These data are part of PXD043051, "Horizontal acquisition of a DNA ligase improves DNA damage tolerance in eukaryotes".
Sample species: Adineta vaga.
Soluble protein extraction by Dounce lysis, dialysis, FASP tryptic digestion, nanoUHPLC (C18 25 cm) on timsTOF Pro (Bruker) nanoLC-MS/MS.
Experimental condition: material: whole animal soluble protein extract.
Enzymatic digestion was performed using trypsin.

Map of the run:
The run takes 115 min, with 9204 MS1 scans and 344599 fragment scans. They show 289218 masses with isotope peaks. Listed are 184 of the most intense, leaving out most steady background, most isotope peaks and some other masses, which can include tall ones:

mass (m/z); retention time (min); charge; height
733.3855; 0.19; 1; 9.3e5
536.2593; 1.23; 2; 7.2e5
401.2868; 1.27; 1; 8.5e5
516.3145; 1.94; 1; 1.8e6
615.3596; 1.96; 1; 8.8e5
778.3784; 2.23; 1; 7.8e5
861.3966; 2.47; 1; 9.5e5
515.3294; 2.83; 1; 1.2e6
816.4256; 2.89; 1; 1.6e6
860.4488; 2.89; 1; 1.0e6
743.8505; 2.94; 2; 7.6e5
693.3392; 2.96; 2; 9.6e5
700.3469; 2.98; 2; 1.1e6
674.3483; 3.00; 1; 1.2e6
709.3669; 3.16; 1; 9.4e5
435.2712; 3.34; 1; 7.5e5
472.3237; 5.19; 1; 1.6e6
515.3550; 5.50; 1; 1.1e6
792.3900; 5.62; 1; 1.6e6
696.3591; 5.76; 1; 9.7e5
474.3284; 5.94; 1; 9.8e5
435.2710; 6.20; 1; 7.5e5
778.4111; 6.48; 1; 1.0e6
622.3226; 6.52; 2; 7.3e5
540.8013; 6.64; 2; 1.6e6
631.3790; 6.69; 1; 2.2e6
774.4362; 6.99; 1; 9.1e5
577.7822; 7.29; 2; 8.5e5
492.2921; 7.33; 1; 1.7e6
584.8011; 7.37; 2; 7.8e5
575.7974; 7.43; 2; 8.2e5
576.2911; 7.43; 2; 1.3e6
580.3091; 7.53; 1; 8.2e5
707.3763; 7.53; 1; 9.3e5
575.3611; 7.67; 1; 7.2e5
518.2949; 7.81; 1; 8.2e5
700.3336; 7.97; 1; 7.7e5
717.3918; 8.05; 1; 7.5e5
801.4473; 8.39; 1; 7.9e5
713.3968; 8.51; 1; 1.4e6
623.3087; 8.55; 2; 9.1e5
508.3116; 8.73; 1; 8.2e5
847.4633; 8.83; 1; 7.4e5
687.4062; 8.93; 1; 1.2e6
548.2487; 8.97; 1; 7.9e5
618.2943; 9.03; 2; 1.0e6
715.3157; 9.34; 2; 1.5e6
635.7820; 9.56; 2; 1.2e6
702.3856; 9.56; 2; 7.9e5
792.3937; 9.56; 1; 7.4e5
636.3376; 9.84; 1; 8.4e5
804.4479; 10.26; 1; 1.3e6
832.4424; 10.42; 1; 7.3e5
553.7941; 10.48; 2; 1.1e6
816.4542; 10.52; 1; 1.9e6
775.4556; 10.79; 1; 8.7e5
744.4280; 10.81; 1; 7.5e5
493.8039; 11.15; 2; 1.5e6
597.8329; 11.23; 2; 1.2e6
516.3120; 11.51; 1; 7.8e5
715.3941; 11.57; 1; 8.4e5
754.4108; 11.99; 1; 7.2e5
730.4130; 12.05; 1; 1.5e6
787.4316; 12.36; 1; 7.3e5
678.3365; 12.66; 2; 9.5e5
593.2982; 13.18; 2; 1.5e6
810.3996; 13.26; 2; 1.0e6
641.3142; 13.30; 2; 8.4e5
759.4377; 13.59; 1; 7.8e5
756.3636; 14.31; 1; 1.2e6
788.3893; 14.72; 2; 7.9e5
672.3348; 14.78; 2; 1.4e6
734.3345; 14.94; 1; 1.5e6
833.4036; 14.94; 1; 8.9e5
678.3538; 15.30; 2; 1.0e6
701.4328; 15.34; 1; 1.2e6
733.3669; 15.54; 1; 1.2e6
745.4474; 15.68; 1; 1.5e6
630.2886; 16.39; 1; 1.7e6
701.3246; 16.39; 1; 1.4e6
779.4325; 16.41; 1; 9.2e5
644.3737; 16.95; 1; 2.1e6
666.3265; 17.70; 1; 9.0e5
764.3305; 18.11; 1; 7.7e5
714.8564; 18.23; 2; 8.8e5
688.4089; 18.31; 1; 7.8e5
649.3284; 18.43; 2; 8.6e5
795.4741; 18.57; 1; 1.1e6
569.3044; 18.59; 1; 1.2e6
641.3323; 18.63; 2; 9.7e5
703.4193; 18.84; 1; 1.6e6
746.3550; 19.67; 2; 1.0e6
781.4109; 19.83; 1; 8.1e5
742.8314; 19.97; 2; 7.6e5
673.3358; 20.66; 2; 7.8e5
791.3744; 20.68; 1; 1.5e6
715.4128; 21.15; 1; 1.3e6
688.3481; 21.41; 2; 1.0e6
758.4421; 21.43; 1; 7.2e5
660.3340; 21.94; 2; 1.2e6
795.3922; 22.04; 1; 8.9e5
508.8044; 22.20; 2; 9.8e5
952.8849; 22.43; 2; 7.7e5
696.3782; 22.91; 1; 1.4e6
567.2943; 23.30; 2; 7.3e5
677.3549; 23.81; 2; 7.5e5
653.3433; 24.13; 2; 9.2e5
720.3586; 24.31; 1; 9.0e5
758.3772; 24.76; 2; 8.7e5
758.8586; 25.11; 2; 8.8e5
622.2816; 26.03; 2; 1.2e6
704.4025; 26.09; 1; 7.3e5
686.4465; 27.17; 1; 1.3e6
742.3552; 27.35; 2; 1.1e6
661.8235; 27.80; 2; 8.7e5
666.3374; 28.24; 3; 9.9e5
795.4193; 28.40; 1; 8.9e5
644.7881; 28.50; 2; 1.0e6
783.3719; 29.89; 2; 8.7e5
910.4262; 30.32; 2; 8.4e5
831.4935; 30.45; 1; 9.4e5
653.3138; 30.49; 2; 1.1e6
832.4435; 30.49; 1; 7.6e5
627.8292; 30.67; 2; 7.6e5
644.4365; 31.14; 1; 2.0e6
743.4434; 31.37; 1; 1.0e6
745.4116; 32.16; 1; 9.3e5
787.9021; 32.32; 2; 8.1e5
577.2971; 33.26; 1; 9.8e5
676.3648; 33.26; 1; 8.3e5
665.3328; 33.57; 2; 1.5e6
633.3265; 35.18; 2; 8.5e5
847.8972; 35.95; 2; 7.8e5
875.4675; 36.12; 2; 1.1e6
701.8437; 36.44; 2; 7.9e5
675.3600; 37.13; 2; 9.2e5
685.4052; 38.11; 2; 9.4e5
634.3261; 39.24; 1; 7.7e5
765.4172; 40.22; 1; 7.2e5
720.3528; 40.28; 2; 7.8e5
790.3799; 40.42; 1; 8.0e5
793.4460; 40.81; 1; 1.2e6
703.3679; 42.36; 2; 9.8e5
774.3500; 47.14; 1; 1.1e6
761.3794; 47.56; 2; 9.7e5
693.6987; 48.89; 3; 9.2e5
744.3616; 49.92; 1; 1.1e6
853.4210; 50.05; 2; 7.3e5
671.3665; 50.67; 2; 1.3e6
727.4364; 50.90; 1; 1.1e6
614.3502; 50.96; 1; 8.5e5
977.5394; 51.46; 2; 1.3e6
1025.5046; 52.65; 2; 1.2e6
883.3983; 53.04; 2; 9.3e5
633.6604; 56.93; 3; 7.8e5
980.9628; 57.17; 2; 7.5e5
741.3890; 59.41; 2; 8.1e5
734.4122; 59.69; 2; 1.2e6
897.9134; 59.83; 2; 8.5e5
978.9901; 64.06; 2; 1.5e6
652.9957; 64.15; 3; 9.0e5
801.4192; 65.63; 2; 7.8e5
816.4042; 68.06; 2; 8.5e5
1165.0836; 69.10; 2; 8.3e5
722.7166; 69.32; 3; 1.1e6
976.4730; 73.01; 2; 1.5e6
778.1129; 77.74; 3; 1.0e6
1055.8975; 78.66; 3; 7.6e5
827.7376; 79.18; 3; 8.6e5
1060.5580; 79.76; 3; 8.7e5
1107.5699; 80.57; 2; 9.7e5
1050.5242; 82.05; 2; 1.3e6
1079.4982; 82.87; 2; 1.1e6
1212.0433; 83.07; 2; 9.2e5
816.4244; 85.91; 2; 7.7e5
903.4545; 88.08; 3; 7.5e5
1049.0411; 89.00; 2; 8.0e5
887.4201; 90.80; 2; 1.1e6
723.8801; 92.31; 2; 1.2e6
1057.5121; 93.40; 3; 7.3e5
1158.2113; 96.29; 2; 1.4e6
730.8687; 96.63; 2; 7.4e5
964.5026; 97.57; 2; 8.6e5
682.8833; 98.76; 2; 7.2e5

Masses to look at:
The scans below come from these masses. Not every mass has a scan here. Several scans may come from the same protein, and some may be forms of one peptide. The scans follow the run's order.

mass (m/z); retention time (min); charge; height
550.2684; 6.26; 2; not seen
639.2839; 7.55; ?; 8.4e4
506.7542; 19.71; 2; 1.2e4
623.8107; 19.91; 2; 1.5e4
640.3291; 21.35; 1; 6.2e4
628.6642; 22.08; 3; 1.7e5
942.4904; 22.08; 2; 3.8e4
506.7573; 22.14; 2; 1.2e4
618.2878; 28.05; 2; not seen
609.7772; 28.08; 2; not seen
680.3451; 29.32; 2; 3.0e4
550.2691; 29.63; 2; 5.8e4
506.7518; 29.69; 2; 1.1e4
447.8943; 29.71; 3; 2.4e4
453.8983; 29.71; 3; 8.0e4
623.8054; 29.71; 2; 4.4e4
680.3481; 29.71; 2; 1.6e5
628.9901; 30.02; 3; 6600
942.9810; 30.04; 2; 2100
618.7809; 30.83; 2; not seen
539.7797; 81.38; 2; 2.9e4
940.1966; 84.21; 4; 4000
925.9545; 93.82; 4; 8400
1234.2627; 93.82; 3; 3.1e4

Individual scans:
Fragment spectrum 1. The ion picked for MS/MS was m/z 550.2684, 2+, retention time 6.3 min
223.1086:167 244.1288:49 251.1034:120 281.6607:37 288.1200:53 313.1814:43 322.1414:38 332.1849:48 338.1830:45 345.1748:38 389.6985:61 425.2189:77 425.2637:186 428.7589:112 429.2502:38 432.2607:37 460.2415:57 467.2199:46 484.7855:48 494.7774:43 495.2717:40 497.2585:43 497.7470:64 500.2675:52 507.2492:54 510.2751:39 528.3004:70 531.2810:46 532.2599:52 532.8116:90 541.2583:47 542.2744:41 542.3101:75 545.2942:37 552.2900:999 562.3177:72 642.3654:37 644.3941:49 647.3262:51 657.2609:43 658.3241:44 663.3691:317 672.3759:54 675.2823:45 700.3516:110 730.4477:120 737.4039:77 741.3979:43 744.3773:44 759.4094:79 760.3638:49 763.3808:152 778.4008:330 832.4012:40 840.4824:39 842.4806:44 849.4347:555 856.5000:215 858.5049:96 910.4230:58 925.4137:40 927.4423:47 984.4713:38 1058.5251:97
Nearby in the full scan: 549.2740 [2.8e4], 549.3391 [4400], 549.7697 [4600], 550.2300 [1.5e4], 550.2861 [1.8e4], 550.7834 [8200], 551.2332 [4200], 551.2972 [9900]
Sequences that fit: {"SYADTHLHR": "99%"}
Fragment matches:
425.2637  y3
562.3177  y4
281.6607  y4²⁺
663.3691  y5
332.1849  y5²⁺
778.4008  y6
389.6985  y6²⁺
849.4347  y7
425.2189  y7²⁺
251.1034  b2
322.1414  b3
675.2823  b6
925.4137  b8
545.2942  y4-NH3
832.4012  y7-NH3
497.7470  y8-H2O²⁺
657.2609  b6-H2O
223.1086  a2
541.2583  precursor-H2O²⁺
288.1200  int. ADT

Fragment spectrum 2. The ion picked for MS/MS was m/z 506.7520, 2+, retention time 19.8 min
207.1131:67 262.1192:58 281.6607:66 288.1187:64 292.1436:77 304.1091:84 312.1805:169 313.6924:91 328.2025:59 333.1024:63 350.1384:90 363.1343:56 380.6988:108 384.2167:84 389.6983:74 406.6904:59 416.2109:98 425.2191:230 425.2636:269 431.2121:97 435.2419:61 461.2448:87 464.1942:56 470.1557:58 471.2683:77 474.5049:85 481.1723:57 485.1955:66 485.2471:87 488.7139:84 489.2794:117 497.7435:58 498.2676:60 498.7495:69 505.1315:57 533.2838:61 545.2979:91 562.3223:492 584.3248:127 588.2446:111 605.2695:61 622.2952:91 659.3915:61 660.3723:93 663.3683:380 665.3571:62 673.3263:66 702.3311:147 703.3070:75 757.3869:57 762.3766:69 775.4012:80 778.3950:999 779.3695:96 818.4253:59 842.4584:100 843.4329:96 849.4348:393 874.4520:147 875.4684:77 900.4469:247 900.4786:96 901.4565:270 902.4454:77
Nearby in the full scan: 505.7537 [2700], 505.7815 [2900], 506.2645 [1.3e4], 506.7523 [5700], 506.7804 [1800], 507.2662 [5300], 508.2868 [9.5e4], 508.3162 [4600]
Against scan 1, the neutral mass is about 87.03 Da lighter. Shared peaks include that scan's y3, y4, y4²⁺, y5, y6, y6²⁺, y7 and y7²⁺. Moved by the same mass: scan 1's b6 to 588.2446 (b5 here).
Sequences that fit: {"YADTHLHR": "99%"}
Fragment matches:
312.1805  y2
425.2636  y3
562.3223  y4
281.6607  y4²⁺
663.3683  y5
778.3950  y6
389.6983  y6²⁺
849.4348  y7
425.2191  y7²⁺
350.1384  b3
588.2446  b5
545.2979  y4-NH3
380.6988  y6-H2O²⁺
416.2109  y7-H2O²⁺
207.1131  a2
497.7435  precursor-H2O²⁺
288.1187  int. ADT

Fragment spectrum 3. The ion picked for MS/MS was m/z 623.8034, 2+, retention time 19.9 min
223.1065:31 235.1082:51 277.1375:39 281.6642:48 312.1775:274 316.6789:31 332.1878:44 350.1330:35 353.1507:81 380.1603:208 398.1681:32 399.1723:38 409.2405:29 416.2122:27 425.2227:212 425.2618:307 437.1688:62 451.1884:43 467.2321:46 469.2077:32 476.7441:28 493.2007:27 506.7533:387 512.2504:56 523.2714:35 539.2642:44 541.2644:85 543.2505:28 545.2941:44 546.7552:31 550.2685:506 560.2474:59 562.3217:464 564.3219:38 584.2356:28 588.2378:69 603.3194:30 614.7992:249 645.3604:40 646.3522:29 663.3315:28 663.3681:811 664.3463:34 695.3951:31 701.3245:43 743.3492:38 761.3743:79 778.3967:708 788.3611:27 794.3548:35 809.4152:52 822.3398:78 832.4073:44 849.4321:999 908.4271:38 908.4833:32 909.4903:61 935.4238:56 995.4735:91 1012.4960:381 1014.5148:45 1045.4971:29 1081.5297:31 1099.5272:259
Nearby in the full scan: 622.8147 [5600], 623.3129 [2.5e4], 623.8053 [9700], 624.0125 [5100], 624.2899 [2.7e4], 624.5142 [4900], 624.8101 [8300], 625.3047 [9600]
Compared with scan 1, the neutral mass is about 147.07 Da heavier. Shared peaks include scan 1's y3, y4, y5, y5²⁺, y6, y7 and y7²⁺. Moved by the same mass: scan 1's b2 to 398.1681 (b3 here), b3 to 469.2077 (b4 here), b6 to 822.3398 (b7 here).
Sequences that fit: {"FSYADTHLHR": "99%"}
Fragment matches:
312.1775  y2
425.2618  y3
562.3217  y4
663.3681  y5
332.1878  y5²⁺
778.3967  y6
849.4321  y7
425.2227  y7²⁺
1012.4960  y8
506.7533  y8²⁺
1099.5272  y9
550.2685  y9²⁺
235.1082  b2
398.1681  b3
469.2077  b4
584.2356  b5
822.3398  b7
935.4238  b8
545.2941  y4-NH3
645.3604  y5-H2O
761.3743  y6-NH3
832.4073  y7-NH3
416.2122  y7-H2O²⁺
995.4735  y8-NH3
541.2644  y9-H2O²⁺
380.1603  b3-H2O
614.7992  precursor-H2O²⁺
350.1330  int. YAD
437.1688  int. SYAD

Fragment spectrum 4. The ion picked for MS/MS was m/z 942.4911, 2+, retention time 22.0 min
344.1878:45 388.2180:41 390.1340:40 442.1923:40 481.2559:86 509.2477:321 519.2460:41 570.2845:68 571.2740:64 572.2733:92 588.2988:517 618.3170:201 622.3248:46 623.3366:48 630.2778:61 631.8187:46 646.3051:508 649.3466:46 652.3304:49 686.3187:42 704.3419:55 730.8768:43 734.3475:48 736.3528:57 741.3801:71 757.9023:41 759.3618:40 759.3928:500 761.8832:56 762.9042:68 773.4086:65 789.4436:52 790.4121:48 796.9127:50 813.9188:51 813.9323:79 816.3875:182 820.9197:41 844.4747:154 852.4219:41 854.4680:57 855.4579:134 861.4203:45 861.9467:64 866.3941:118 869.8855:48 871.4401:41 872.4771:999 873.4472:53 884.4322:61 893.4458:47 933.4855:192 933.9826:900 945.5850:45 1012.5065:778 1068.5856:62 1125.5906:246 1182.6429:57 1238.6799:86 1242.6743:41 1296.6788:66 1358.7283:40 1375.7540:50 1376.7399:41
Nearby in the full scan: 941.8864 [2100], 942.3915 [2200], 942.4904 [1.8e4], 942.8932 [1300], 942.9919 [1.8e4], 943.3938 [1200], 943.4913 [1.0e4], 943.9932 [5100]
Sequences that fit: {"VGTNHHLIPVNNPETNK": "99%"}
Fragment matches:
588.2988  y5
816.3875  y7
1012.5065  y9
1125.5906  y10
1238.6799  y11
1375.7540  y12
813.9188  y14²⁺
509.2477  b5
646.3051  b6
759.3928  b7
872.4771  b8
1068.5856  b10
1182.6429  b11
1296.6788  b12
761.8832  b14²⁺
344.1878  y3-H2O
570.2845  y5-H2O
571.2740  y5-NH3
1358.7283  y12-NH3
884.4322  y16-NH3²⁺
741.3801  b7-H2O
854.4680  b8-H2O
855.4579  b8-NH3
481.2559  a5
844.4747  a8
933.4855  precursor-H2O²⁺
933.9826  precursor-NH3²⁺
442.1923  int. NPET

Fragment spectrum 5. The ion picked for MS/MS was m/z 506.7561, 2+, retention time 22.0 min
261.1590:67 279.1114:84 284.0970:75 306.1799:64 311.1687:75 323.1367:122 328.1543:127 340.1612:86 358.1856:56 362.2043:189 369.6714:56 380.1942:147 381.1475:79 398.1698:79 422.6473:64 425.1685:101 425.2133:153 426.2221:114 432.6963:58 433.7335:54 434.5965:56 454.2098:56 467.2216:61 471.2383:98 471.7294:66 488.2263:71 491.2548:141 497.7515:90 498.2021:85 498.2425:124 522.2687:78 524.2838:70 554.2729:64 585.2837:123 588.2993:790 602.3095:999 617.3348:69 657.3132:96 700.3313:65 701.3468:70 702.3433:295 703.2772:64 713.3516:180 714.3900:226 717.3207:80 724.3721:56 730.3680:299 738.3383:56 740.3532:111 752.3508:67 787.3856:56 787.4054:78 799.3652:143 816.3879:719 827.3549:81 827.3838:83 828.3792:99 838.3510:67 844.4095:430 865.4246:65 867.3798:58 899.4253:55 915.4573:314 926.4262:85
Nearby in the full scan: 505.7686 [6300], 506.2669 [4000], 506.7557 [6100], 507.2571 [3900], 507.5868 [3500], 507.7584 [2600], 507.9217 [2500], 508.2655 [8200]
Relative to scan 4, the neutral mass is about 871.47 Da lighter. The peaks in common include that scan's y5 and y7. Shifted by that mass: scan 4's b11 to 311.1687 (b3 here), b12 to 425.2133 (b4 here).
Sequences that fit: {"PVNNPETNK": "99%"}
Fragment matches:
261.1590  y2
362.2043  y3
491.2548  y4
588.2993  y5
702.3433  y6
816.3879  y7
915.4573  y8
311.1687  b3
425.2133  b4
522.2687  b5
752.3508  b7
799.3652  y7-NH3
497.7515  precursor-H2O²⁺
498.2425  precursor-NH3²⁺

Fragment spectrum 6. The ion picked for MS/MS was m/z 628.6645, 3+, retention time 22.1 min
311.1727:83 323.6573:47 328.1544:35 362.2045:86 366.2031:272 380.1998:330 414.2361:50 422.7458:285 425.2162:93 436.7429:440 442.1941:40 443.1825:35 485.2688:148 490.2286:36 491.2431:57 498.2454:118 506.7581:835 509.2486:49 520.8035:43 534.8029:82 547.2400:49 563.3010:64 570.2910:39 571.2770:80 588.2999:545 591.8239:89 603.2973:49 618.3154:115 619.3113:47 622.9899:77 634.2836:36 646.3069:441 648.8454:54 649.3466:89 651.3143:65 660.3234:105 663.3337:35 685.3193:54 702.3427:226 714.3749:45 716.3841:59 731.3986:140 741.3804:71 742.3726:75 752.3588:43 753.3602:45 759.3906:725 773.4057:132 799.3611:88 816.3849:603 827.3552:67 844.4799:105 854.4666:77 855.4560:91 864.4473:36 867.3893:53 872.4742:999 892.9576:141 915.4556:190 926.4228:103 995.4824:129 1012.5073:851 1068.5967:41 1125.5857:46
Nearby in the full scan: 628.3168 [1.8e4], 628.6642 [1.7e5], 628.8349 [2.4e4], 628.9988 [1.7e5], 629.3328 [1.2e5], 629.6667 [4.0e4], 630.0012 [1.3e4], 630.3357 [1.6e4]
Same neutral mass as scan 4, at another charge and at about the same time. The peaks in common include that scan's b6, b7, b8, b10, y5, y7, y9 and y10.
Sequences that fit: {"VGTNHHLIPVNNPETNK": "99%"}
Fragment matches:
362.2045  y3
491.2431  y4
588.2999  y5
702.3427  y6
816.3849  y7
915.4556  y8
1012.5073  y9
506.7581  y9²⁺
1125.5857  y10
563.3010  y10²⁺
864.4473  y15²⁺
892.9576  y16²⁺
509.2486  b5
646.3069  b6
323.6573  b6²⁺
759.3906  b7
380.1998  b7²⁺
872.4742  b8
436.7429  b8²⁺
485.2688  b9²⁺
1068.5967  b10
534.8029  b10²⁺
591.8239  b11²⁺
648.8454  b12²⁺
570.2910  y5-H2O
571.2770  y5-NH3
685.3193  y6-NH3
799.3611  y7-NH3
995.4824  y9-NH3
498.2454  y9-NH3²⁺
741.3804  b7-H2O
854.4666  b8-H2O
855.4560  b8-NH3
618.3154  a6
731.3986  a7
844.4799  a8
622.9899  precursor-NH3³⁺
311.1727  int. PVN
425.2162  int. PVNN
442.1941  int. NPET
651.3143  int. PVNNPE

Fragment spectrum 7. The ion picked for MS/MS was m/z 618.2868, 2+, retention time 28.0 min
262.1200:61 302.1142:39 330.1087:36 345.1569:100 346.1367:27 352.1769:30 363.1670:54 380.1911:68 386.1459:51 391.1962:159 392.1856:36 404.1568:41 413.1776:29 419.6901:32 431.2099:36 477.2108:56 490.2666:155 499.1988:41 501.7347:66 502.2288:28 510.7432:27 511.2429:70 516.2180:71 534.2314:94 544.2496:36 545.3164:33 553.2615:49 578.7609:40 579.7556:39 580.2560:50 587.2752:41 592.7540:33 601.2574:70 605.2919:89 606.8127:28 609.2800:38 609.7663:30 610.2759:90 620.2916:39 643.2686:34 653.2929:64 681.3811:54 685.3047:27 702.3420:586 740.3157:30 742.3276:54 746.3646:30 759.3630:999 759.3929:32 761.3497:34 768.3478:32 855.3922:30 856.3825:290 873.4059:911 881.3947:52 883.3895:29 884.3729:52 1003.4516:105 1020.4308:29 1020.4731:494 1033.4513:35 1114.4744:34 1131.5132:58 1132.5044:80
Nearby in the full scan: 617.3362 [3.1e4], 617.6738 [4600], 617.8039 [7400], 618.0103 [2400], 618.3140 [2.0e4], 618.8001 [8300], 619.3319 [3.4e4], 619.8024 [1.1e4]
Sequences that fit: {"NTFNGPDVTDR": "99%"}
Fragment matches:
391.1962  y3
490.2666  y4
605.2919  y5
702.3420  y6
759.3630  y7
380.1911  y7²⁺
873.4059  y8
1020.4731  y9
510.7432  y9²⁺
363.1670  b3
477.2108  b4
534.2314  b5
587.2752  y5-H2O
742.3276  y7-NH3
855.3922  y8-H2O
856.3825  y8-NH3
1003.4516  y9-NH3
501.7347  y9-H2O²⁺
502.2288  y9-NH3²⁺
345.1569  b3-H2O
346.1367  b3-NH3
516.2180  b5-H2O
609.2800  precursor-H2O²⁺
609.7663  precursor-NH3²⁺
262.1200  int. FN

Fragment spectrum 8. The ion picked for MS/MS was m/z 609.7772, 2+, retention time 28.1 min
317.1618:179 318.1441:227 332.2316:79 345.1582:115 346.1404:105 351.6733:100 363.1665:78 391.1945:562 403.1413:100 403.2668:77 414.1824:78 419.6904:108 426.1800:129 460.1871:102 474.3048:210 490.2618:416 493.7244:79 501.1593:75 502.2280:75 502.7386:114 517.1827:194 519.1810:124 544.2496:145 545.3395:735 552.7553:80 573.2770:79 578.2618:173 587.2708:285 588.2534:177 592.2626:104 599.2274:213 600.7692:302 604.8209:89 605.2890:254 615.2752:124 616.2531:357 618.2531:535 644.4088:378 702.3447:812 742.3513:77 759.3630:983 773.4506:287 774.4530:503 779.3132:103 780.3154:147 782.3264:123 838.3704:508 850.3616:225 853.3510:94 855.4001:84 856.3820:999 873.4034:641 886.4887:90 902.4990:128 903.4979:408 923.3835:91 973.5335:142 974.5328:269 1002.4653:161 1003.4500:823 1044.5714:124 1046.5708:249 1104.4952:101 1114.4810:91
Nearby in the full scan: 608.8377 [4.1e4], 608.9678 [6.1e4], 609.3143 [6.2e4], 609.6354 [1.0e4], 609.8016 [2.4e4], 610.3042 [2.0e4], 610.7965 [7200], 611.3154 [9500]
Compared with scan 7, the neutral mass is about 17.02 Da lighter. Recurring here: that scan's b3, y3, y4, y5, y6 and y7. Shifted by that mass, divided by the ion's charge: scan 7's b4 to 460.1871, y8 to 856.3820, y9 to 1003.4500, y9²⁺ to 502.2280.
Sequences that fit: {"NTFN(-nh3)GPDVTDR": "75%"}
Fragment matches:
391.1945  y3
490.2618  y4
605.2890  y5
702.3447  y6
351.6733  y6²⁺
759.3630  y7
856.3820  y8
1003.4500  y9
502.2280  y9²⁺
1104.4952  y10
552.7553  y10²⁺
363.1665  b3
460.1871  b4
838.3704  y8-H2O
419.6904  y8-H2O²⁺
345.1582  b3-H2O
346.1404  b3-NH3
600.7692  precursor-H2O²⁺

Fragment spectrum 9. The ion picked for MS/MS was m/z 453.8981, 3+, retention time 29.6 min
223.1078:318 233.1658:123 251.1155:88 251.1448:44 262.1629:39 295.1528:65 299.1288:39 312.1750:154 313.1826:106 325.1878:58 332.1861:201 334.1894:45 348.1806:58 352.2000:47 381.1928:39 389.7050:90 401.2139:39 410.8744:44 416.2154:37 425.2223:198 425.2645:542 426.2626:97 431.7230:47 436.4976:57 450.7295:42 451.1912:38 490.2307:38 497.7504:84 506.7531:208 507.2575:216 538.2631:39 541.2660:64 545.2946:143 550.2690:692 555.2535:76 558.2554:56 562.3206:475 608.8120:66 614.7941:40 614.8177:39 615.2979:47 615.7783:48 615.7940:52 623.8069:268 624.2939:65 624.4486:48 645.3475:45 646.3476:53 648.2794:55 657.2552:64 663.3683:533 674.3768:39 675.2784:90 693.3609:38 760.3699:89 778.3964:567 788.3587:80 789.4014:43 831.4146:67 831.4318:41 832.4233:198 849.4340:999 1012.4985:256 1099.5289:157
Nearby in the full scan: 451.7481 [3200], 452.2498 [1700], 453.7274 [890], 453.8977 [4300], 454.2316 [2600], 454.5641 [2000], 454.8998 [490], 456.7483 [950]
Relative to scan 3, this peptide measures about 113.08 Da heavier. The peaks in common include that scan's y5²⁺, y6, y7, y7²⁺, y8, y8²⁺, y9 and y9²⁺.
Sequences that fit: {"LFSYADTHLHR": "99%"}
Fragment matches:
312.1750  y2
425.2645  y3
562.3206  y4
663.3683  y5
332.1861  y5²⁺
778.3964  y6
389.7050  y6²⁺
849.4340  y7
425.2223  y7²⁺
1012.4985  y8
506.7531  y8²⁺
1099.5289  y9
550.2690  y9²⁺
623.8069  y10²⁺
295.1528  y2-NH3
545.2946  y4-NH3
646.3476  y5-NH3
381.1928  y6-NH3²⁺
831.4146  y7-H2O
416.2154  y7-H2O²⁺
497.7504  y8-H2O²⁺
541.2660  y9-H2O²⁺
614.7941  y10-H2O²⁺
615.2979  y10-NH3²⁺
233.1658  a2
334.1894  int. THL-H2O
352.2000  int. THL
507.2575  y8²⁺ iso1
615.7940  y10-NH3²⁺ iso1

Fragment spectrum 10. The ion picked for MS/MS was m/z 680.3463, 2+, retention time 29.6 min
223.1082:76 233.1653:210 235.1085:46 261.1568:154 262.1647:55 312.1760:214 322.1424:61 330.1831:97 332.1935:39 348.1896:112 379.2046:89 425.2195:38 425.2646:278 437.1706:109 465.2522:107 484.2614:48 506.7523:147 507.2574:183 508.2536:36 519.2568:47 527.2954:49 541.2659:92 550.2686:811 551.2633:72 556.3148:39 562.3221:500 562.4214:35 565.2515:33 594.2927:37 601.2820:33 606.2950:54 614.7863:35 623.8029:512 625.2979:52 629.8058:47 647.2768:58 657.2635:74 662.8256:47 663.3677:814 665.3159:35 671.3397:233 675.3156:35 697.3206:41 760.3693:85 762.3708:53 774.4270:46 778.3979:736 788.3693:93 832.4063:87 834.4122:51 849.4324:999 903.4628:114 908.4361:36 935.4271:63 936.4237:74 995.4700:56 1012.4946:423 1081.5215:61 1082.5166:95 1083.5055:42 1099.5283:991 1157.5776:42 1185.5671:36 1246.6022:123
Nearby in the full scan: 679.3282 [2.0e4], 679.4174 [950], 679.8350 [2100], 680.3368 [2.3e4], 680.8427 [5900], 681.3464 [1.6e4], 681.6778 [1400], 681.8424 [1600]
Same neutral mass as scan 9, in a different charge state and at about the same time. Recurring here: scan 9's y6, y7, y7²⁺, y8, y8²⁺, y9, y9²⁺ and y10²⁺.
Sequences that fit: {"LFSYADTHLHR": "99%"}
Fragment matches:
312.1760  y2
425.2646  y3
562.3221  y4
663.3677  y5
332.1935  y5²⁺
778.3979  y6
849.4324  y7
425.2195  y7²⁺
1012.4946  y8
506.7523  y8²⁺
1099.5283  y9
550.2686  y9²⁺
1246.6022  y10
623.8029  y10²⁺
261.1568  b2
348.1896  b3
697.3206  b6
935.4271  b8
1185.5671  b10
832.4063  y7-NH3
995.4700  y8-NH3
1081.5215  y9-H2O
1082.5166  y9-NH3
541.2659  y9-H2O²⁺
330.1831  b3-H2O
233.1653  a2
1157.5776  a10
671.3397  precursor-H2O²⁺
235.1085  int. FS
322.1424  int. SYA
437.1706  int. SYAD
507.2574  y8²⁺ iso1
936.4237  b8 iso1

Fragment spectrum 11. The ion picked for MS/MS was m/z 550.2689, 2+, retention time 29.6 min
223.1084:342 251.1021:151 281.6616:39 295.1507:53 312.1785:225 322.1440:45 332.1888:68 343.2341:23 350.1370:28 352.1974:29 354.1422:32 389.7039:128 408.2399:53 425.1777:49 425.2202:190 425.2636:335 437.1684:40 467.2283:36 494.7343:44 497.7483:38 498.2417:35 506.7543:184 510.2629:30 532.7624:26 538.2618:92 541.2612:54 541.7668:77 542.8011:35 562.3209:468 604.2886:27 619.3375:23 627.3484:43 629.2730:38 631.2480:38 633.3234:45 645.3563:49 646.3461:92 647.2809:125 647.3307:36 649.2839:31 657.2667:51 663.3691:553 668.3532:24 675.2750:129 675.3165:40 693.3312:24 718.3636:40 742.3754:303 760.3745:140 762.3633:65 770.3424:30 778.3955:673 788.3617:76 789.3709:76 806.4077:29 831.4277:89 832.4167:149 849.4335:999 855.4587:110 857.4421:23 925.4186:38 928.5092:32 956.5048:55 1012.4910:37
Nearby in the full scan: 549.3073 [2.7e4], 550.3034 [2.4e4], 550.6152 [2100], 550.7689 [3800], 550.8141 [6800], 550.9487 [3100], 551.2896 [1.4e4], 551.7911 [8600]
The same precursor as scan 1, but 23 min later. The peaks in common include scan 1's y4, y4²⁺, y5, y5²⁺, y6, y6²⁺, y7 and y7²⁺.
Sequences that fit: {"SYADTHLHR": "99%"}
Fragment matches:
312.1785  y2
425.2636  y3
562.3209  y4
281.6616  y4²⁺
663.3691  y5
332.1888  y5²⁺
778.3955  y6
389.7039  y6²⁺
849.4335  y7
425.2202  y7²⁺
1012.4910  y8
506.7543  y8²⁺
251.1021  b2
322.1440  b3
437.1684  b4
675.2750  b6
788.3617  b7
925.4186  b8
295.1507  y2-NH3
408.2399  y3-NH3
645.3563  y5-H2O
646.3461  y5-NH3
831.4277  y7-H2O
832.4167  y7-NH3
497.7483  y8-H2O²⁺
498.2417  y8-NH3²⁺
657.2667  b6-H2O
770.3424  b7-H2O
223.1084  a2
647.2809  a6
541.2612  precursor-H2O²⁺
350.1370  int. YAD
352.1974  int. THL
354.1422  int. DTH
425.1777  int. ADTH
467.2283  int. DTHL
789.3709  b7 iso1

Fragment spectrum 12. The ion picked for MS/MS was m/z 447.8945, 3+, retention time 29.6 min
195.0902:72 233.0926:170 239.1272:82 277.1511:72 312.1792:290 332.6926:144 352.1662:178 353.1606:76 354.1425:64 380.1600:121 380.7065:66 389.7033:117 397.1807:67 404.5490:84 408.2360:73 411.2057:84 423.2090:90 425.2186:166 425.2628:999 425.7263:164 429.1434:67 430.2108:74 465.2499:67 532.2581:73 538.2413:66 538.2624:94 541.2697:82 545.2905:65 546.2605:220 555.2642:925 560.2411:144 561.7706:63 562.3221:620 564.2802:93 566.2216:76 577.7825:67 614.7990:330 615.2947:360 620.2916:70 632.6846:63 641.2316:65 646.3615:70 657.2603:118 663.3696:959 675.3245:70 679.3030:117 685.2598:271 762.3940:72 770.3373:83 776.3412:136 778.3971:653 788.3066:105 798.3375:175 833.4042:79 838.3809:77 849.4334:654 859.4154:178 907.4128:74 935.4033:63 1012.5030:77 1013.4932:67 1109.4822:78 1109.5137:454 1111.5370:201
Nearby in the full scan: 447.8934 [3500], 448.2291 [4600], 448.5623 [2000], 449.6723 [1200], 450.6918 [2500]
Compared with scan 9, the neutral mass is about 18.01 Da lighter. Shared peaks include that scan's y3, y4, y5, y6, y6²⁺, y7, y7²⁺ and y8. Moved by the same mass, divided by the ion's charge: that scan's y9²⁺ to 541.2697, y10²⁺ to 614.7990.
Sequences that fit: {"LFS(-h2o)YADTHLHR": "90%"}
Fragment matches:
312.1792  y2
425.2628  y3
562.3221  y4
663.3696  y5
778.3971  y6
389.7033  y6²⁺
849.4334  y7
425.2186  y7²⁺
1012.5030  y8
541.2697  y9²⁺
614.7990  y10²⁺
564.2802  b5
679.3030  b6
408.2360  y3-NH3
545.2905  y4-NH3
532.2581  y9-H2O²⁺
233.0926  int. S(-h2o)Y
354.1425  int. DTH
380.1600  int. FS(-h2o)Y
615.2947  y10²⁺ iso1

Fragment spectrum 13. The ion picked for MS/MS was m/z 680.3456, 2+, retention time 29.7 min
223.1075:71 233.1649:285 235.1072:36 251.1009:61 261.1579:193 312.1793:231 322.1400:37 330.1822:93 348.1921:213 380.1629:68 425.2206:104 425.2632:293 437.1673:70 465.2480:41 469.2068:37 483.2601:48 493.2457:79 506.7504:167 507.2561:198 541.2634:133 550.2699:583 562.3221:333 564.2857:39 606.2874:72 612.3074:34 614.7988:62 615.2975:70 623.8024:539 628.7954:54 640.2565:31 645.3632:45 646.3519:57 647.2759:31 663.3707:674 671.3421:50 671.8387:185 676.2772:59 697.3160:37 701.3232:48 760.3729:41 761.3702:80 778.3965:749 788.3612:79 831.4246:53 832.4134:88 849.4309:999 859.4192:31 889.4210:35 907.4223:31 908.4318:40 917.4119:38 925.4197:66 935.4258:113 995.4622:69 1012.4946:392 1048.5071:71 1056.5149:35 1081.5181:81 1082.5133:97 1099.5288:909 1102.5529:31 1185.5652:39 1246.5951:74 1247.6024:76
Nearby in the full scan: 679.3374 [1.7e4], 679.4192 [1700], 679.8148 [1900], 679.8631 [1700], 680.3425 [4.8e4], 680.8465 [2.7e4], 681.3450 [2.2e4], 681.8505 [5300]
Same precursor as scan 10 and at about the same time. The peaks in common include that scan's y7, y7²⁺, y8, y8²⁺, y9, y9²⁺, y10 and y10²⁺.
Sequences that fit: {"LFSYADTHLHR": "99%"}
Fragment matches:
312.1793  y2
425.2632  y3
562.3221  y4
663.3707  y5
778.3965  y6
849.4309  y7
425.2206  y7²⁺
1012.4946  y8
506.7504  y8²⁺
1099.5288  y9
550.2699  y9²⁺
1246.5951  y10
623.8024  y10²⁺
261.1579  b2
348.1921  b3
697.3160  b6
935.4258  b8
1048.5071  b9
1185.5652  b10
645.3632  y5-H2O
646.3519  y5-NH3
761.3702  y6-NH3
831.4246  y7-H2O
832.4134  y7-NH3
995.4622  y8-NH3
1081.5181  y9-H2O
1082.5133  y9-NH3
541.2634  y9-H2O²⁺
614.7988  y10-H2O²⁺
615.2975  y10-NH3²⁺
330.1822  b3-H2O
493.2457  b4-H2O
564.2857  b5-H2O
917.4119  b8-H2O
233.1649  a2
671.3421  precursor-H2O²⁺
671.8387  precursor-NH3²⁺
223.1075  int. SY-CO
235.1072  int. FS
251.1009  int. SY
322.1400  int. SYA
437.1673  int. SYAD
469.2068  int. FSYA
507.2561  y8²⁺ iso1
1247.6024  y10 iso1

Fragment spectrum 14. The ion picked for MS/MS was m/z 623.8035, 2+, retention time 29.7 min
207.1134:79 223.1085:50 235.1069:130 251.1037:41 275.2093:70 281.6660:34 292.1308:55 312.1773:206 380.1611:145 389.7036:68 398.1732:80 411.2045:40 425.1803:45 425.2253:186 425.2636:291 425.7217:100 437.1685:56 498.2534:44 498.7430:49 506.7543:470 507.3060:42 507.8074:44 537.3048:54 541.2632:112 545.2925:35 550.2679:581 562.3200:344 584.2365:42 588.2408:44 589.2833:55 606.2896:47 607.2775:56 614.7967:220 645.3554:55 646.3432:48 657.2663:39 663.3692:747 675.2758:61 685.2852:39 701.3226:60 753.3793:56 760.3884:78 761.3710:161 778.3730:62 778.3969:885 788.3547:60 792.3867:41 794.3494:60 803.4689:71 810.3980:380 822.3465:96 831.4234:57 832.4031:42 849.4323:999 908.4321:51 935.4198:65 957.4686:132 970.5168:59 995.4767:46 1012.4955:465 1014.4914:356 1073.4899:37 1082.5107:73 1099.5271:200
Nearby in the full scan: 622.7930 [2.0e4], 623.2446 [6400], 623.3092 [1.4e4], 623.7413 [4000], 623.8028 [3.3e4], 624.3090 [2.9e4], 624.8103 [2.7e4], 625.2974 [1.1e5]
The same precursor as scan 3, but 10 min later. The peaks in common include that scan's y5, y6, y7, y7²⁺, y8, y8²⁺, y9 and y9²⁺.
Sequences that fit: {"FSYADTHLHR": "99%"}
Fragment matches:
312.1773  y2
425.2636  y3
562.3200  y4
663.3692  y5
778.3969  y6
389.7036  y6²⁺
849.4323  y7
425.2253  y7²⁺
1012.4955  y8
506.7543  y8²⁺
1099.5271  y9
550.2679  y9²⁺
235.1069  b2
398.1732  b3
584.2365  b5
685.2852  b6
822.3465  b7
935.4198  b8
545.2925  y4-NH3
645.3554  y5-H2O
646.3432  y5-NH3
760.3884  y6-H2O
761.3710  y6-NH3
831.4234  y7-H2O
832.4031  y7-NH3
995.4767  y8-NH3
1082.5107  y9-NH3
541.2632  y9-H2O²⁺
380.1611  b3-H2O
207.1134  a2
794.3494  a7
614.7967  precursor-H2O²⁺
223.1085  int. SY-CO
251.1037  int. SY
425.1803  int. ADTH
437.1685  int. SYAD

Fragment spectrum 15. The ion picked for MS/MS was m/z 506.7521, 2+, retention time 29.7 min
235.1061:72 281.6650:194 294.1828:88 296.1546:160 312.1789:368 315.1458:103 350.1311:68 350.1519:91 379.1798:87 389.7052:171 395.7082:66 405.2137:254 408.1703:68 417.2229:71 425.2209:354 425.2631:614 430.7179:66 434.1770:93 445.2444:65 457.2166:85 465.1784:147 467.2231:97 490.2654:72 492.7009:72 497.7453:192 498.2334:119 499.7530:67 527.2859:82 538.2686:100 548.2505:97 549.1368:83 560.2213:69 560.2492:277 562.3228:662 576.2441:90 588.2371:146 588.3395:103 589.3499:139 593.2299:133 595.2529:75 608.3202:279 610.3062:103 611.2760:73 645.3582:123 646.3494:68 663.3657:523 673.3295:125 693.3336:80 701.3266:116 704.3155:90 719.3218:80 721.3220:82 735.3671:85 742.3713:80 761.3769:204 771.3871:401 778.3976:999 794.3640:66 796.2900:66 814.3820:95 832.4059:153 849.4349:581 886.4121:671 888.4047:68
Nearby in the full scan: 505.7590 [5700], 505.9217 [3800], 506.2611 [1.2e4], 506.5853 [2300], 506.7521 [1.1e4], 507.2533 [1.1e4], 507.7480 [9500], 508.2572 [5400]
The same precursor as scan 2, but 10 min later. The peaks in common include that scan's y3, y4, y4²⁺, y5, y6, y6²⁺, y7 and y7²⁺.
Sequences that fit: {"YADTHLHR": "99%"}
Fragment matches:
312.1789  y2
425.2631  y3
562.3228  y4
281.6650  y4²⁺
663.3657  y5
778.3976  y6
389.7052  y6²⁺
849.4349  y7
425.2209  y7²⁺
235.1061  b2
588.2371  b5
701.3266  b6
645.3582  y5-H2O
646.3494  y5-NH3
761.3769  y6-NH3
832.4059  y7-NH3
560.2492  a5
673.3295  a6
497.7453  precursor-H2O²⁺
467.2231  int. DTHL

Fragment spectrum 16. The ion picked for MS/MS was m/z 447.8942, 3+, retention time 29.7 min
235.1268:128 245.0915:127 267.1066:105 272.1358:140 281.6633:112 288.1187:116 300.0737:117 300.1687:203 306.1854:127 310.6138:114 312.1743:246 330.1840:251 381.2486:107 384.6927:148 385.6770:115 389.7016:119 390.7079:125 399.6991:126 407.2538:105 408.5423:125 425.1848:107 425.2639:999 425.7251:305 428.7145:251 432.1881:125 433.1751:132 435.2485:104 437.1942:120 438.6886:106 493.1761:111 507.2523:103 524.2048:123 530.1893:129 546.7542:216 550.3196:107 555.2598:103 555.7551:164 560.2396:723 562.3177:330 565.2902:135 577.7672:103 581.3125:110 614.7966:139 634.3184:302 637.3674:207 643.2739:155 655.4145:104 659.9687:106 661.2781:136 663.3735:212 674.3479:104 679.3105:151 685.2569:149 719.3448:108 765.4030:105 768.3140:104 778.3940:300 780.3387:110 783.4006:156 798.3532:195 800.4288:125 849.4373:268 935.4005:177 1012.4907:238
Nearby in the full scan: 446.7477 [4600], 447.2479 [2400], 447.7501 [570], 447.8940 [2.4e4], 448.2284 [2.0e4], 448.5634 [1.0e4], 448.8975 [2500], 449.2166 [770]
Same precursor as scan 12 and at about the same time. The peaks in common include that scan's y3, y4, y5, y6, y6²⁺, y7, y8 and y10²⁺.
Sequences that fit: {"LFS(-h2o)YADTHLHR": "85%"}
Fragment matches:
312.1743  y2
425.2639  y3
562.3177  y4
281.6633  y4²⁺
663.3735  y5
778.3940  y6
389.7016  y6²⁺
849.4373  y7
1012.4907  y8
614.7966  y10²⁺
330.1840  b3
679.3105  b6
407.2538  y3-H2O
288.1187  int. ADT

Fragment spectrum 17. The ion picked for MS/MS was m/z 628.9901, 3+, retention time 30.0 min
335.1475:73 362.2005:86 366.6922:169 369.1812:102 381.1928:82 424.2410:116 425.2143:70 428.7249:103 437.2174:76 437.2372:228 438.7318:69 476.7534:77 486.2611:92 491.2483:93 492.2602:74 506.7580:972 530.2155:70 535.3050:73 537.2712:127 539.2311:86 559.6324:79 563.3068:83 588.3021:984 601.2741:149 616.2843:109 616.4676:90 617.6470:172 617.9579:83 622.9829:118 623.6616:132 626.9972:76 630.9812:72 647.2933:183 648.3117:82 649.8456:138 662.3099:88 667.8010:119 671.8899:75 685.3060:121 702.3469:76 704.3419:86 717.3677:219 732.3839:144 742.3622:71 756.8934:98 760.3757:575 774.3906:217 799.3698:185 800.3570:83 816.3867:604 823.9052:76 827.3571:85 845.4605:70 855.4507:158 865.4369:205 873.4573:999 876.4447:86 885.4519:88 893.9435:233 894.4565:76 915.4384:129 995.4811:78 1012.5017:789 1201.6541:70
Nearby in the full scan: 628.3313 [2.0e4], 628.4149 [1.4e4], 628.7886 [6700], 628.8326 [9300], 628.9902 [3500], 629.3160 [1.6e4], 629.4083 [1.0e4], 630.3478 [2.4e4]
Against scan 6, the neutral mass is about 0.98 Da heavier. Shared peaks include that scan's y4, y5, y6, y7, y8, y9, y9²⁺ and y10²⁺. Shifted by that mass, divided by the ion's charge: that scan's b6 to 647.2933, b7 to 760.3757, b8 to 873.4573, b8²⁺ to 437.2372.
Sequences that fit: {"VGTN(deam)HHLIPVNNPETNK": "90%"}
Fragment matches:
362.2005  y3
491.2483  y4
588.3021  y5
702.3469  y6
816.3867  y7
915.4384  y8
1012.5017  y9
506.7580  y9²⁺
563.3068  y10²⁺
756.8934  y13²⁺
647.2933  b6
760.3757  b7
873.4573  b8
437.2372  b8²⁺
685.3060  y6-NH3
799.3698  y7-NH3
995.4811  y9-NH3
742.3622  b7-H2O
855.4507  b8-H2O
428.7249  b8-NH3²⁺
476.7534  b9-H2O²⁺
732.3839  a7
845.4605  a8
622.9829  precursor-H2O³⁺
425.2143  int. PVNN

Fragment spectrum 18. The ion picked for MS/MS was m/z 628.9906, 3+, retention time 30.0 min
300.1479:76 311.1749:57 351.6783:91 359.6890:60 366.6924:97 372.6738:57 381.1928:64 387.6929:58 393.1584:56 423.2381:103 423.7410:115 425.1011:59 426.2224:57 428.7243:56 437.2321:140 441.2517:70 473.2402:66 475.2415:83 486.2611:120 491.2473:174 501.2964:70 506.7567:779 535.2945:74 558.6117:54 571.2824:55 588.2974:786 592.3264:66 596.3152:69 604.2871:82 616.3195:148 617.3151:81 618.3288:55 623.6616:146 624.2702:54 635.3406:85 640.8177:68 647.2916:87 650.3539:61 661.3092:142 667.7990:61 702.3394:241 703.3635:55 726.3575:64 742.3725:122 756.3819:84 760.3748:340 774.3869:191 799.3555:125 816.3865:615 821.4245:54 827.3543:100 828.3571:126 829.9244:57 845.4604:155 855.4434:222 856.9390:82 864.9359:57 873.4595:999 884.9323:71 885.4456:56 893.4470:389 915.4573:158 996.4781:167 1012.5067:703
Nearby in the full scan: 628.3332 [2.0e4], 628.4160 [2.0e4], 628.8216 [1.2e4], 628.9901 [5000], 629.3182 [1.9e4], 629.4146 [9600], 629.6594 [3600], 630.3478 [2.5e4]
Same precursor as scan 17 and at about the same time. The peaks in common include scan 17's b8²⁺, y4, y5, y6, y7, y8, y9 and y9²⁺.
Sequences that fit: {"VGTN(deam)HHLIPVNNPETNK": "95%"}
Fragment matches:
491.2473  y4
588.2974  y5
702.3394  y6
351.6783  y6²⁺
816.3865  y7
915.4573  y8
1012.5067  y9
506.7567  y9²⁺
864.9359  y15²⁺
893.4470  y16²⁺
647.2916  b6
760.3748  b7
873.4595  b8
437.2321  b8²⁺
535.2945  b10²⁺
473.2402  y4-H2O
799.3555  y7-NH3
884.9323  y16-NH3²⁺
742.3725  b7-H2O
855.4434  b8-H2O
428.7243  b8-NH3²⁺
640.8177  b12-NH3²⁺
845.4604  a8
501.2964  int. HHLI

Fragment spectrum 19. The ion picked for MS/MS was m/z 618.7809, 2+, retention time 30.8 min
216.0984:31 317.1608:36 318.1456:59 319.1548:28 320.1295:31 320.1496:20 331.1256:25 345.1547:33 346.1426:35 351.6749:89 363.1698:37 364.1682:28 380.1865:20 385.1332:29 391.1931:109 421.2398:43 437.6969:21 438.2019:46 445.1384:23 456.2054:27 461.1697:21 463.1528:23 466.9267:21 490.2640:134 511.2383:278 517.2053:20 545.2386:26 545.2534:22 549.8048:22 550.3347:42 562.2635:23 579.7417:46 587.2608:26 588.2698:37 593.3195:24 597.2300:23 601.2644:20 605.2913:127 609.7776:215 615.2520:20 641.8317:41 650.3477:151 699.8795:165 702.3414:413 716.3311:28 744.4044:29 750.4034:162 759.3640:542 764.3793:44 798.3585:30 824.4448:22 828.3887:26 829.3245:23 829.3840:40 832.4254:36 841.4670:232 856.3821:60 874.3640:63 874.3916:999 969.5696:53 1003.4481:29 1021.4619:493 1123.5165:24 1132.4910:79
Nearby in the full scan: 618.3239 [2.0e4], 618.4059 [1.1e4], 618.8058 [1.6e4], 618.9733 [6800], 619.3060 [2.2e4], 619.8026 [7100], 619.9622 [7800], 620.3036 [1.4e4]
Relative to scan 7, the neutral mass is about 0.99 Da heavier. The peaks in common include scan 7's b3, y3, y4, y5, y6, y7 and y7²⁺. Moved by the same mass, divided by the ion's charge: scan 7's y8 to 874.3916, y9 to 1021.4619, y9²⁺ to 511.2383.
Sequences that fit: {"NTFN(deam)GPDVTDR": "99%"}
Fragment matches:
391.1931  y3
490.2640  y4
605.2913  y5
702.3414  y6
351.6749  y6²⁺
759.3640  y7
380.1865  y7²⁺
874.3916  y8
437.6969  y8²⁺
1021.4619  y9
511.2383  y9²⁺
216.0984  b2
363.1698  b3
588.2698  y5-NH3
856.3821  y8-H2O
1003.4481  y9-H2O
345.1547  b3-H2O
346.1426  b3-NH3
461.1697  b4-NH3
517.2053  b5-H2O
609.7776  precursor-H2O²⁺
385.1332  int. N(deam)GPD

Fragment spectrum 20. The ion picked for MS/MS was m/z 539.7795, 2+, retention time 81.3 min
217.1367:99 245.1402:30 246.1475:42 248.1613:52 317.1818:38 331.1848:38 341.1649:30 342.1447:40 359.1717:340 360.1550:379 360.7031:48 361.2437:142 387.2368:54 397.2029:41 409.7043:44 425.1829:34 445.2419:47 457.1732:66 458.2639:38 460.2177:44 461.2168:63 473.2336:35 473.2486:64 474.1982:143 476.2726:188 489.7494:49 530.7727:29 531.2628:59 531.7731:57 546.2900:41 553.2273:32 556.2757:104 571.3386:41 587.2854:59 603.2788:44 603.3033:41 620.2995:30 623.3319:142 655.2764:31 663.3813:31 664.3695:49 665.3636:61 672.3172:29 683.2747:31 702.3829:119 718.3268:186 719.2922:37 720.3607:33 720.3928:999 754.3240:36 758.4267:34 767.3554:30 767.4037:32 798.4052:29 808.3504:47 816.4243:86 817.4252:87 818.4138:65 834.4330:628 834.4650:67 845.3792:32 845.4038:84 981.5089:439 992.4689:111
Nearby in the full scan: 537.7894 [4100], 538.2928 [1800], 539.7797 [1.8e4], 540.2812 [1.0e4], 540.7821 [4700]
Sequences that fit: {"PFNPFDLTK": "99%"}
Fragment matches:
248.1613  y2
361.2437  y3
476.2726  y4
623.3319  y5
720.3928  y6
360.7031  y6²⁺
834.4330  y7
981.5089  y8
359.1717  b3
603.3033  b5
718.3268  b6
458.2639  y4-H2O
702.3829  y6-H2O
816.4243  y7-H2O
817.4252  y7-NH3
341.1649  b3-H2O
342.1447  b3-NH3
217.1367  a2
530.7727  precursor-H2O²⁺
531.2628  precursor-NH3²⁺
360.1550  int. PFD
474.1982  int. NPFD

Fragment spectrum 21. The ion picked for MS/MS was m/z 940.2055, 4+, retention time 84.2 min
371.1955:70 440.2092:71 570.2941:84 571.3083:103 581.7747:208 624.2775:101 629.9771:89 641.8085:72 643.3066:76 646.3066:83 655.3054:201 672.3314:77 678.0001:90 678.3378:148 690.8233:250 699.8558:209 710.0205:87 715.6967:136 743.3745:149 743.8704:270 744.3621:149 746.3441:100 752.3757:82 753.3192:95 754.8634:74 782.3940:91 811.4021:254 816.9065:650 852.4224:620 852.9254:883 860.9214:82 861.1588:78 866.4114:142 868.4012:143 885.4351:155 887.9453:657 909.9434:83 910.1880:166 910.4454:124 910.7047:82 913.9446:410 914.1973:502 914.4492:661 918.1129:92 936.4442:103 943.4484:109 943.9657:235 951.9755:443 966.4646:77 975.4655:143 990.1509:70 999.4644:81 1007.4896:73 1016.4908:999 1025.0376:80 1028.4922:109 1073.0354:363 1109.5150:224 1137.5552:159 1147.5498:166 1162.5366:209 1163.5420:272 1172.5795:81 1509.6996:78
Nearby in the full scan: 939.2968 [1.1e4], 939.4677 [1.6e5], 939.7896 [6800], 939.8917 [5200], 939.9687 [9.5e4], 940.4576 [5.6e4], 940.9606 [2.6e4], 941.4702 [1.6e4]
Sequences that fit: {"ITLNENAENYFAQIEQAAFSPAH(cam)MPPGIEASPDK": "20%", "ITLNENAENYFAQIEQAAFSPAHM(cam)PPGIEASPDK": "10%"}
Localization is not certain.
Fragment matches, taking the likeliest candidate:
646.3066  y6
752.3757  y14²⁺
571.3083  b5
885.4351  b8
999.4644  b9
1162.5366  b10
371.1955  y7-H2O²⁺
743.3745  y14-H2O²⁺
868.4012  b8-NH3
1163.5420  b10 iso1

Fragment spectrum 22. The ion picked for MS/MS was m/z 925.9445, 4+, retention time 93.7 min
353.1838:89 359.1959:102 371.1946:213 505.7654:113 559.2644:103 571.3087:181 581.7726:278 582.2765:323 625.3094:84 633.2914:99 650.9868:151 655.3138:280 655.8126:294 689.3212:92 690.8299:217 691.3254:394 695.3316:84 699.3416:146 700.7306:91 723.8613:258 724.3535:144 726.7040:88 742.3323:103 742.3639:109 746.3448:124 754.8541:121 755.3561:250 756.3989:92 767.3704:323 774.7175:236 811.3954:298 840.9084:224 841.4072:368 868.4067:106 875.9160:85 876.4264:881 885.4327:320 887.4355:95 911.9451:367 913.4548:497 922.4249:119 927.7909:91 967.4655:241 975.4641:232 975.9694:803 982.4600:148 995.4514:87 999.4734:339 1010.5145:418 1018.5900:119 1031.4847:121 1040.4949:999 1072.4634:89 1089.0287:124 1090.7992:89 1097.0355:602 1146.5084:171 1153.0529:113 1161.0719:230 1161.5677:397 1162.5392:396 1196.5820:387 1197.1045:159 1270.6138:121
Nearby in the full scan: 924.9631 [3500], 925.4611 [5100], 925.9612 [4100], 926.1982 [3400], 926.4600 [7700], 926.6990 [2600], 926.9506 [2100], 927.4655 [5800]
Sequences that fit: {"ITLNENAENYFAQIEQAAFSPAHMPPGIEASPDK": "99%"}
Fragment matches:
359.1959  y3
913.4548  y9
1010.5145  y10
505.7654  y10²⁺
723.8613  y14²⁺
767.3704  y15²⁺
840.9084  y16²⁺
876.4264  y17²⁺
911.9451  y18²⁺
975.9694  y19²⁺
650.9868  y19³⁺
1040.4949  y20²⁺
1097.0355  y21²⁺
1161.0719  y22²⁺
1196.5820  y23²⁺
982.4600  y27³⁺
571.3087  b5
756.3989  b7
885.4327  b8
999.4734  b9
1162.5392  b10
742.3639  y7-NH3
371.1946  y7-H2O²⁺
967.4655  y19-NH3²⁺
1031.4847  y20-H2O²⁺
868.4067  b8-NH3
841.4072  y16²⁺ iso1
1161.5677  y22²⁺ iso1

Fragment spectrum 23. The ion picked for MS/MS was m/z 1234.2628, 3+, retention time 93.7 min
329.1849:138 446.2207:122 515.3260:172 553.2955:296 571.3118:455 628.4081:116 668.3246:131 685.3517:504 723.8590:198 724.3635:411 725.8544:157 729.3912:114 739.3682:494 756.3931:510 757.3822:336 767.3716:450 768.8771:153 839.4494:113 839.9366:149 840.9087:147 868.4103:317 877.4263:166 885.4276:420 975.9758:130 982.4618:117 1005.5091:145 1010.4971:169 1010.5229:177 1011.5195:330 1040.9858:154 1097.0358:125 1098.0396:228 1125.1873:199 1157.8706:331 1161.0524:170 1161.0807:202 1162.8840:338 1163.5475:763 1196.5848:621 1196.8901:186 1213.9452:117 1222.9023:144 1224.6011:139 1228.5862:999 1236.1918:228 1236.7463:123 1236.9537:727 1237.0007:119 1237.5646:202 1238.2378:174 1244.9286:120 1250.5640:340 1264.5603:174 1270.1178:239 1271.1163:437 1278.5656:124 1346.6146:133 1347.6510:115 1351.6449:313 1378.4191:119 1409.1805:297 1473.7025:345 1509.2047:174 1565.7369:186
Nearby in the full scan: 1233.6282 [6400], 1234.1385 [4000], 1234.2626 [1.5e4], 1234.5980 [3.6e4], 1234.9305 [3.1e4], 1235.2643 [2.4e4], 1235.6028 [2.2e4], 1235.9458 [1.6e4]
The same neutral mass as scan 22, in a different charge state and at about the same time. The peaks in common include that scan's y10, y14²⁺, y15²⁺, y16²⁺, y19²⁺, y21²⁺, y22²⁺ and y23²⁺.
Sequences that fit: {"ITLNENAENYFAQIEQAAFSPAHMPPGIEASPDK": "90%"}
Fragment matches:
446.2207  y4
1010.5229  y10
723.8590  y14²⁺
767.3716  y15²⁺
840.9087  y16²⁺
975.9758  y19²⁺
1097.0358  y21²⁺
1161.0524  y22²⁺
1196.5848  y23²⁺
1270.1178  y24²⁺
1351.6449  y25²⁺
1565.7369  y29²⁺
1125.1873  y31³⁺
1162.8840  y32³⁺
571.3118  b5
685.3517  b6
756.3931  b7
885.4276  b8
553.2955  b5-H2O
668.3246  b6-NH3
739.3682  b7-NH3
868.4103  b8-NH3
982.4618  b9-NH3
1228.5862  precursor-NH3³⁺
329.1849  int. TLN

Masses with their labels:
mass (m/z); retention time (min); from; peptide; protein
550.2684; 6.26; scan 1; SYADTHLHR; Catalase (A0A814GUE2)
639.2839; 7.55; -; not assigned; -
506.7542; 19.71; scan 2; YADTHLHR; Catalase (A0A814GUE2)
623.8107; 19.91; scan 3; FSYADTHLHR; Catalase (A0A814GUE2)
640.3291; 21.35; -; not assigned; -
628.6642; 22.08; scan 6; VGTNHHLIPVNNPETNK; Catalase (A0A814GUE2)
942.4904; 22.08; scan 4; VGTNHHLIPVNNPETNK; Catalase (A0A814GUE2)
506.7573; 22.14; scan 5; PVNNPETNK; Catalase (A0A814GUE2)
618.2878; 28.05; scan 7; NTFNGPDVTDR; Catalase (A0A814GUE2)
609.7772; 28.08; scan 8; NTFN(-nh3)GPDVTDR (uncertain); Catalase (A0A814GUE2), if the peptide is right
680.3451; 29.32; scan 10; LFSYADTHLHR; Catalase (A0A814GUE2)
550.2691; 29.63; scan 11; SYADTHLHR; Catalase (A0A814GUE2)
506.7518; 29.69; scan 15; YADTHLHR; Catalase (A0A814GUE2)
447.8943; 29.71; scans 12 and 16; LFS(-h2o)YADTHLHR; Catalase (A0A814GUE2)
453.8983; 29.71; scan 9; LFSYADTHLHR; Catalase (A0A814GUE2)
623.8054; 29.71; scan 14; FSYADTHLHR; Catalase (A0A814GUE2)
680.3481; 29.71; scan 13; LFSYADTHLHR; Catalase (A0A814GUE2)
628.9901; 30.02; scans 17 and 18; VGTN(deam)HHLIPVNNPETNK; Catalase (A0A814GUE2)
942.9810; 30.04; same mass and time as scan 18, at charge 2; VGTN(deam)HHLIPVNNPETNK; Catalase (A0A814GUE2)
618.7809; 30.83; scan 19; NTFN(deam)GPDVTDR; Catalase (A0A814GUE2)
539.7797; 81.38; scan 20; PFNPFDLTK; Catalase (A0A814GUE2)
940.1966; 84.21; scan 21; ITLNENAENYFAQIEQAAFSPAH(cam)MPPGIEASPDK (only a guess); Catalase (A0A814GUE2), if the peptide is right
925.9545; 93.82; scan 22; ITLNENAENYFAQIEQAAFSPAHMPPGIEASPDK; Catalase (A0A814GUE2)
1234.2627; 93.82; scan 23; ITLNENAENYFAQIEQAAFSPAHMPPGIEASPDK; Catalase (A0A814GUE2)

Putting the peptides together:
- Scans 1, 2, 3, 4, 5, 6, 7, 9, 10, 11, 12, 13, 14, 15, 16, 17, 18, 19, 20, 22 and 23: 9 peptides of Catalase (EDS130_LOCUS14906, A0A814GUE2, Adineta ricciae). These scans cover residues 308-316, 331-364, 370-397 and 425-435 of its 536 residues. Scans 8 and 21 may belong here too.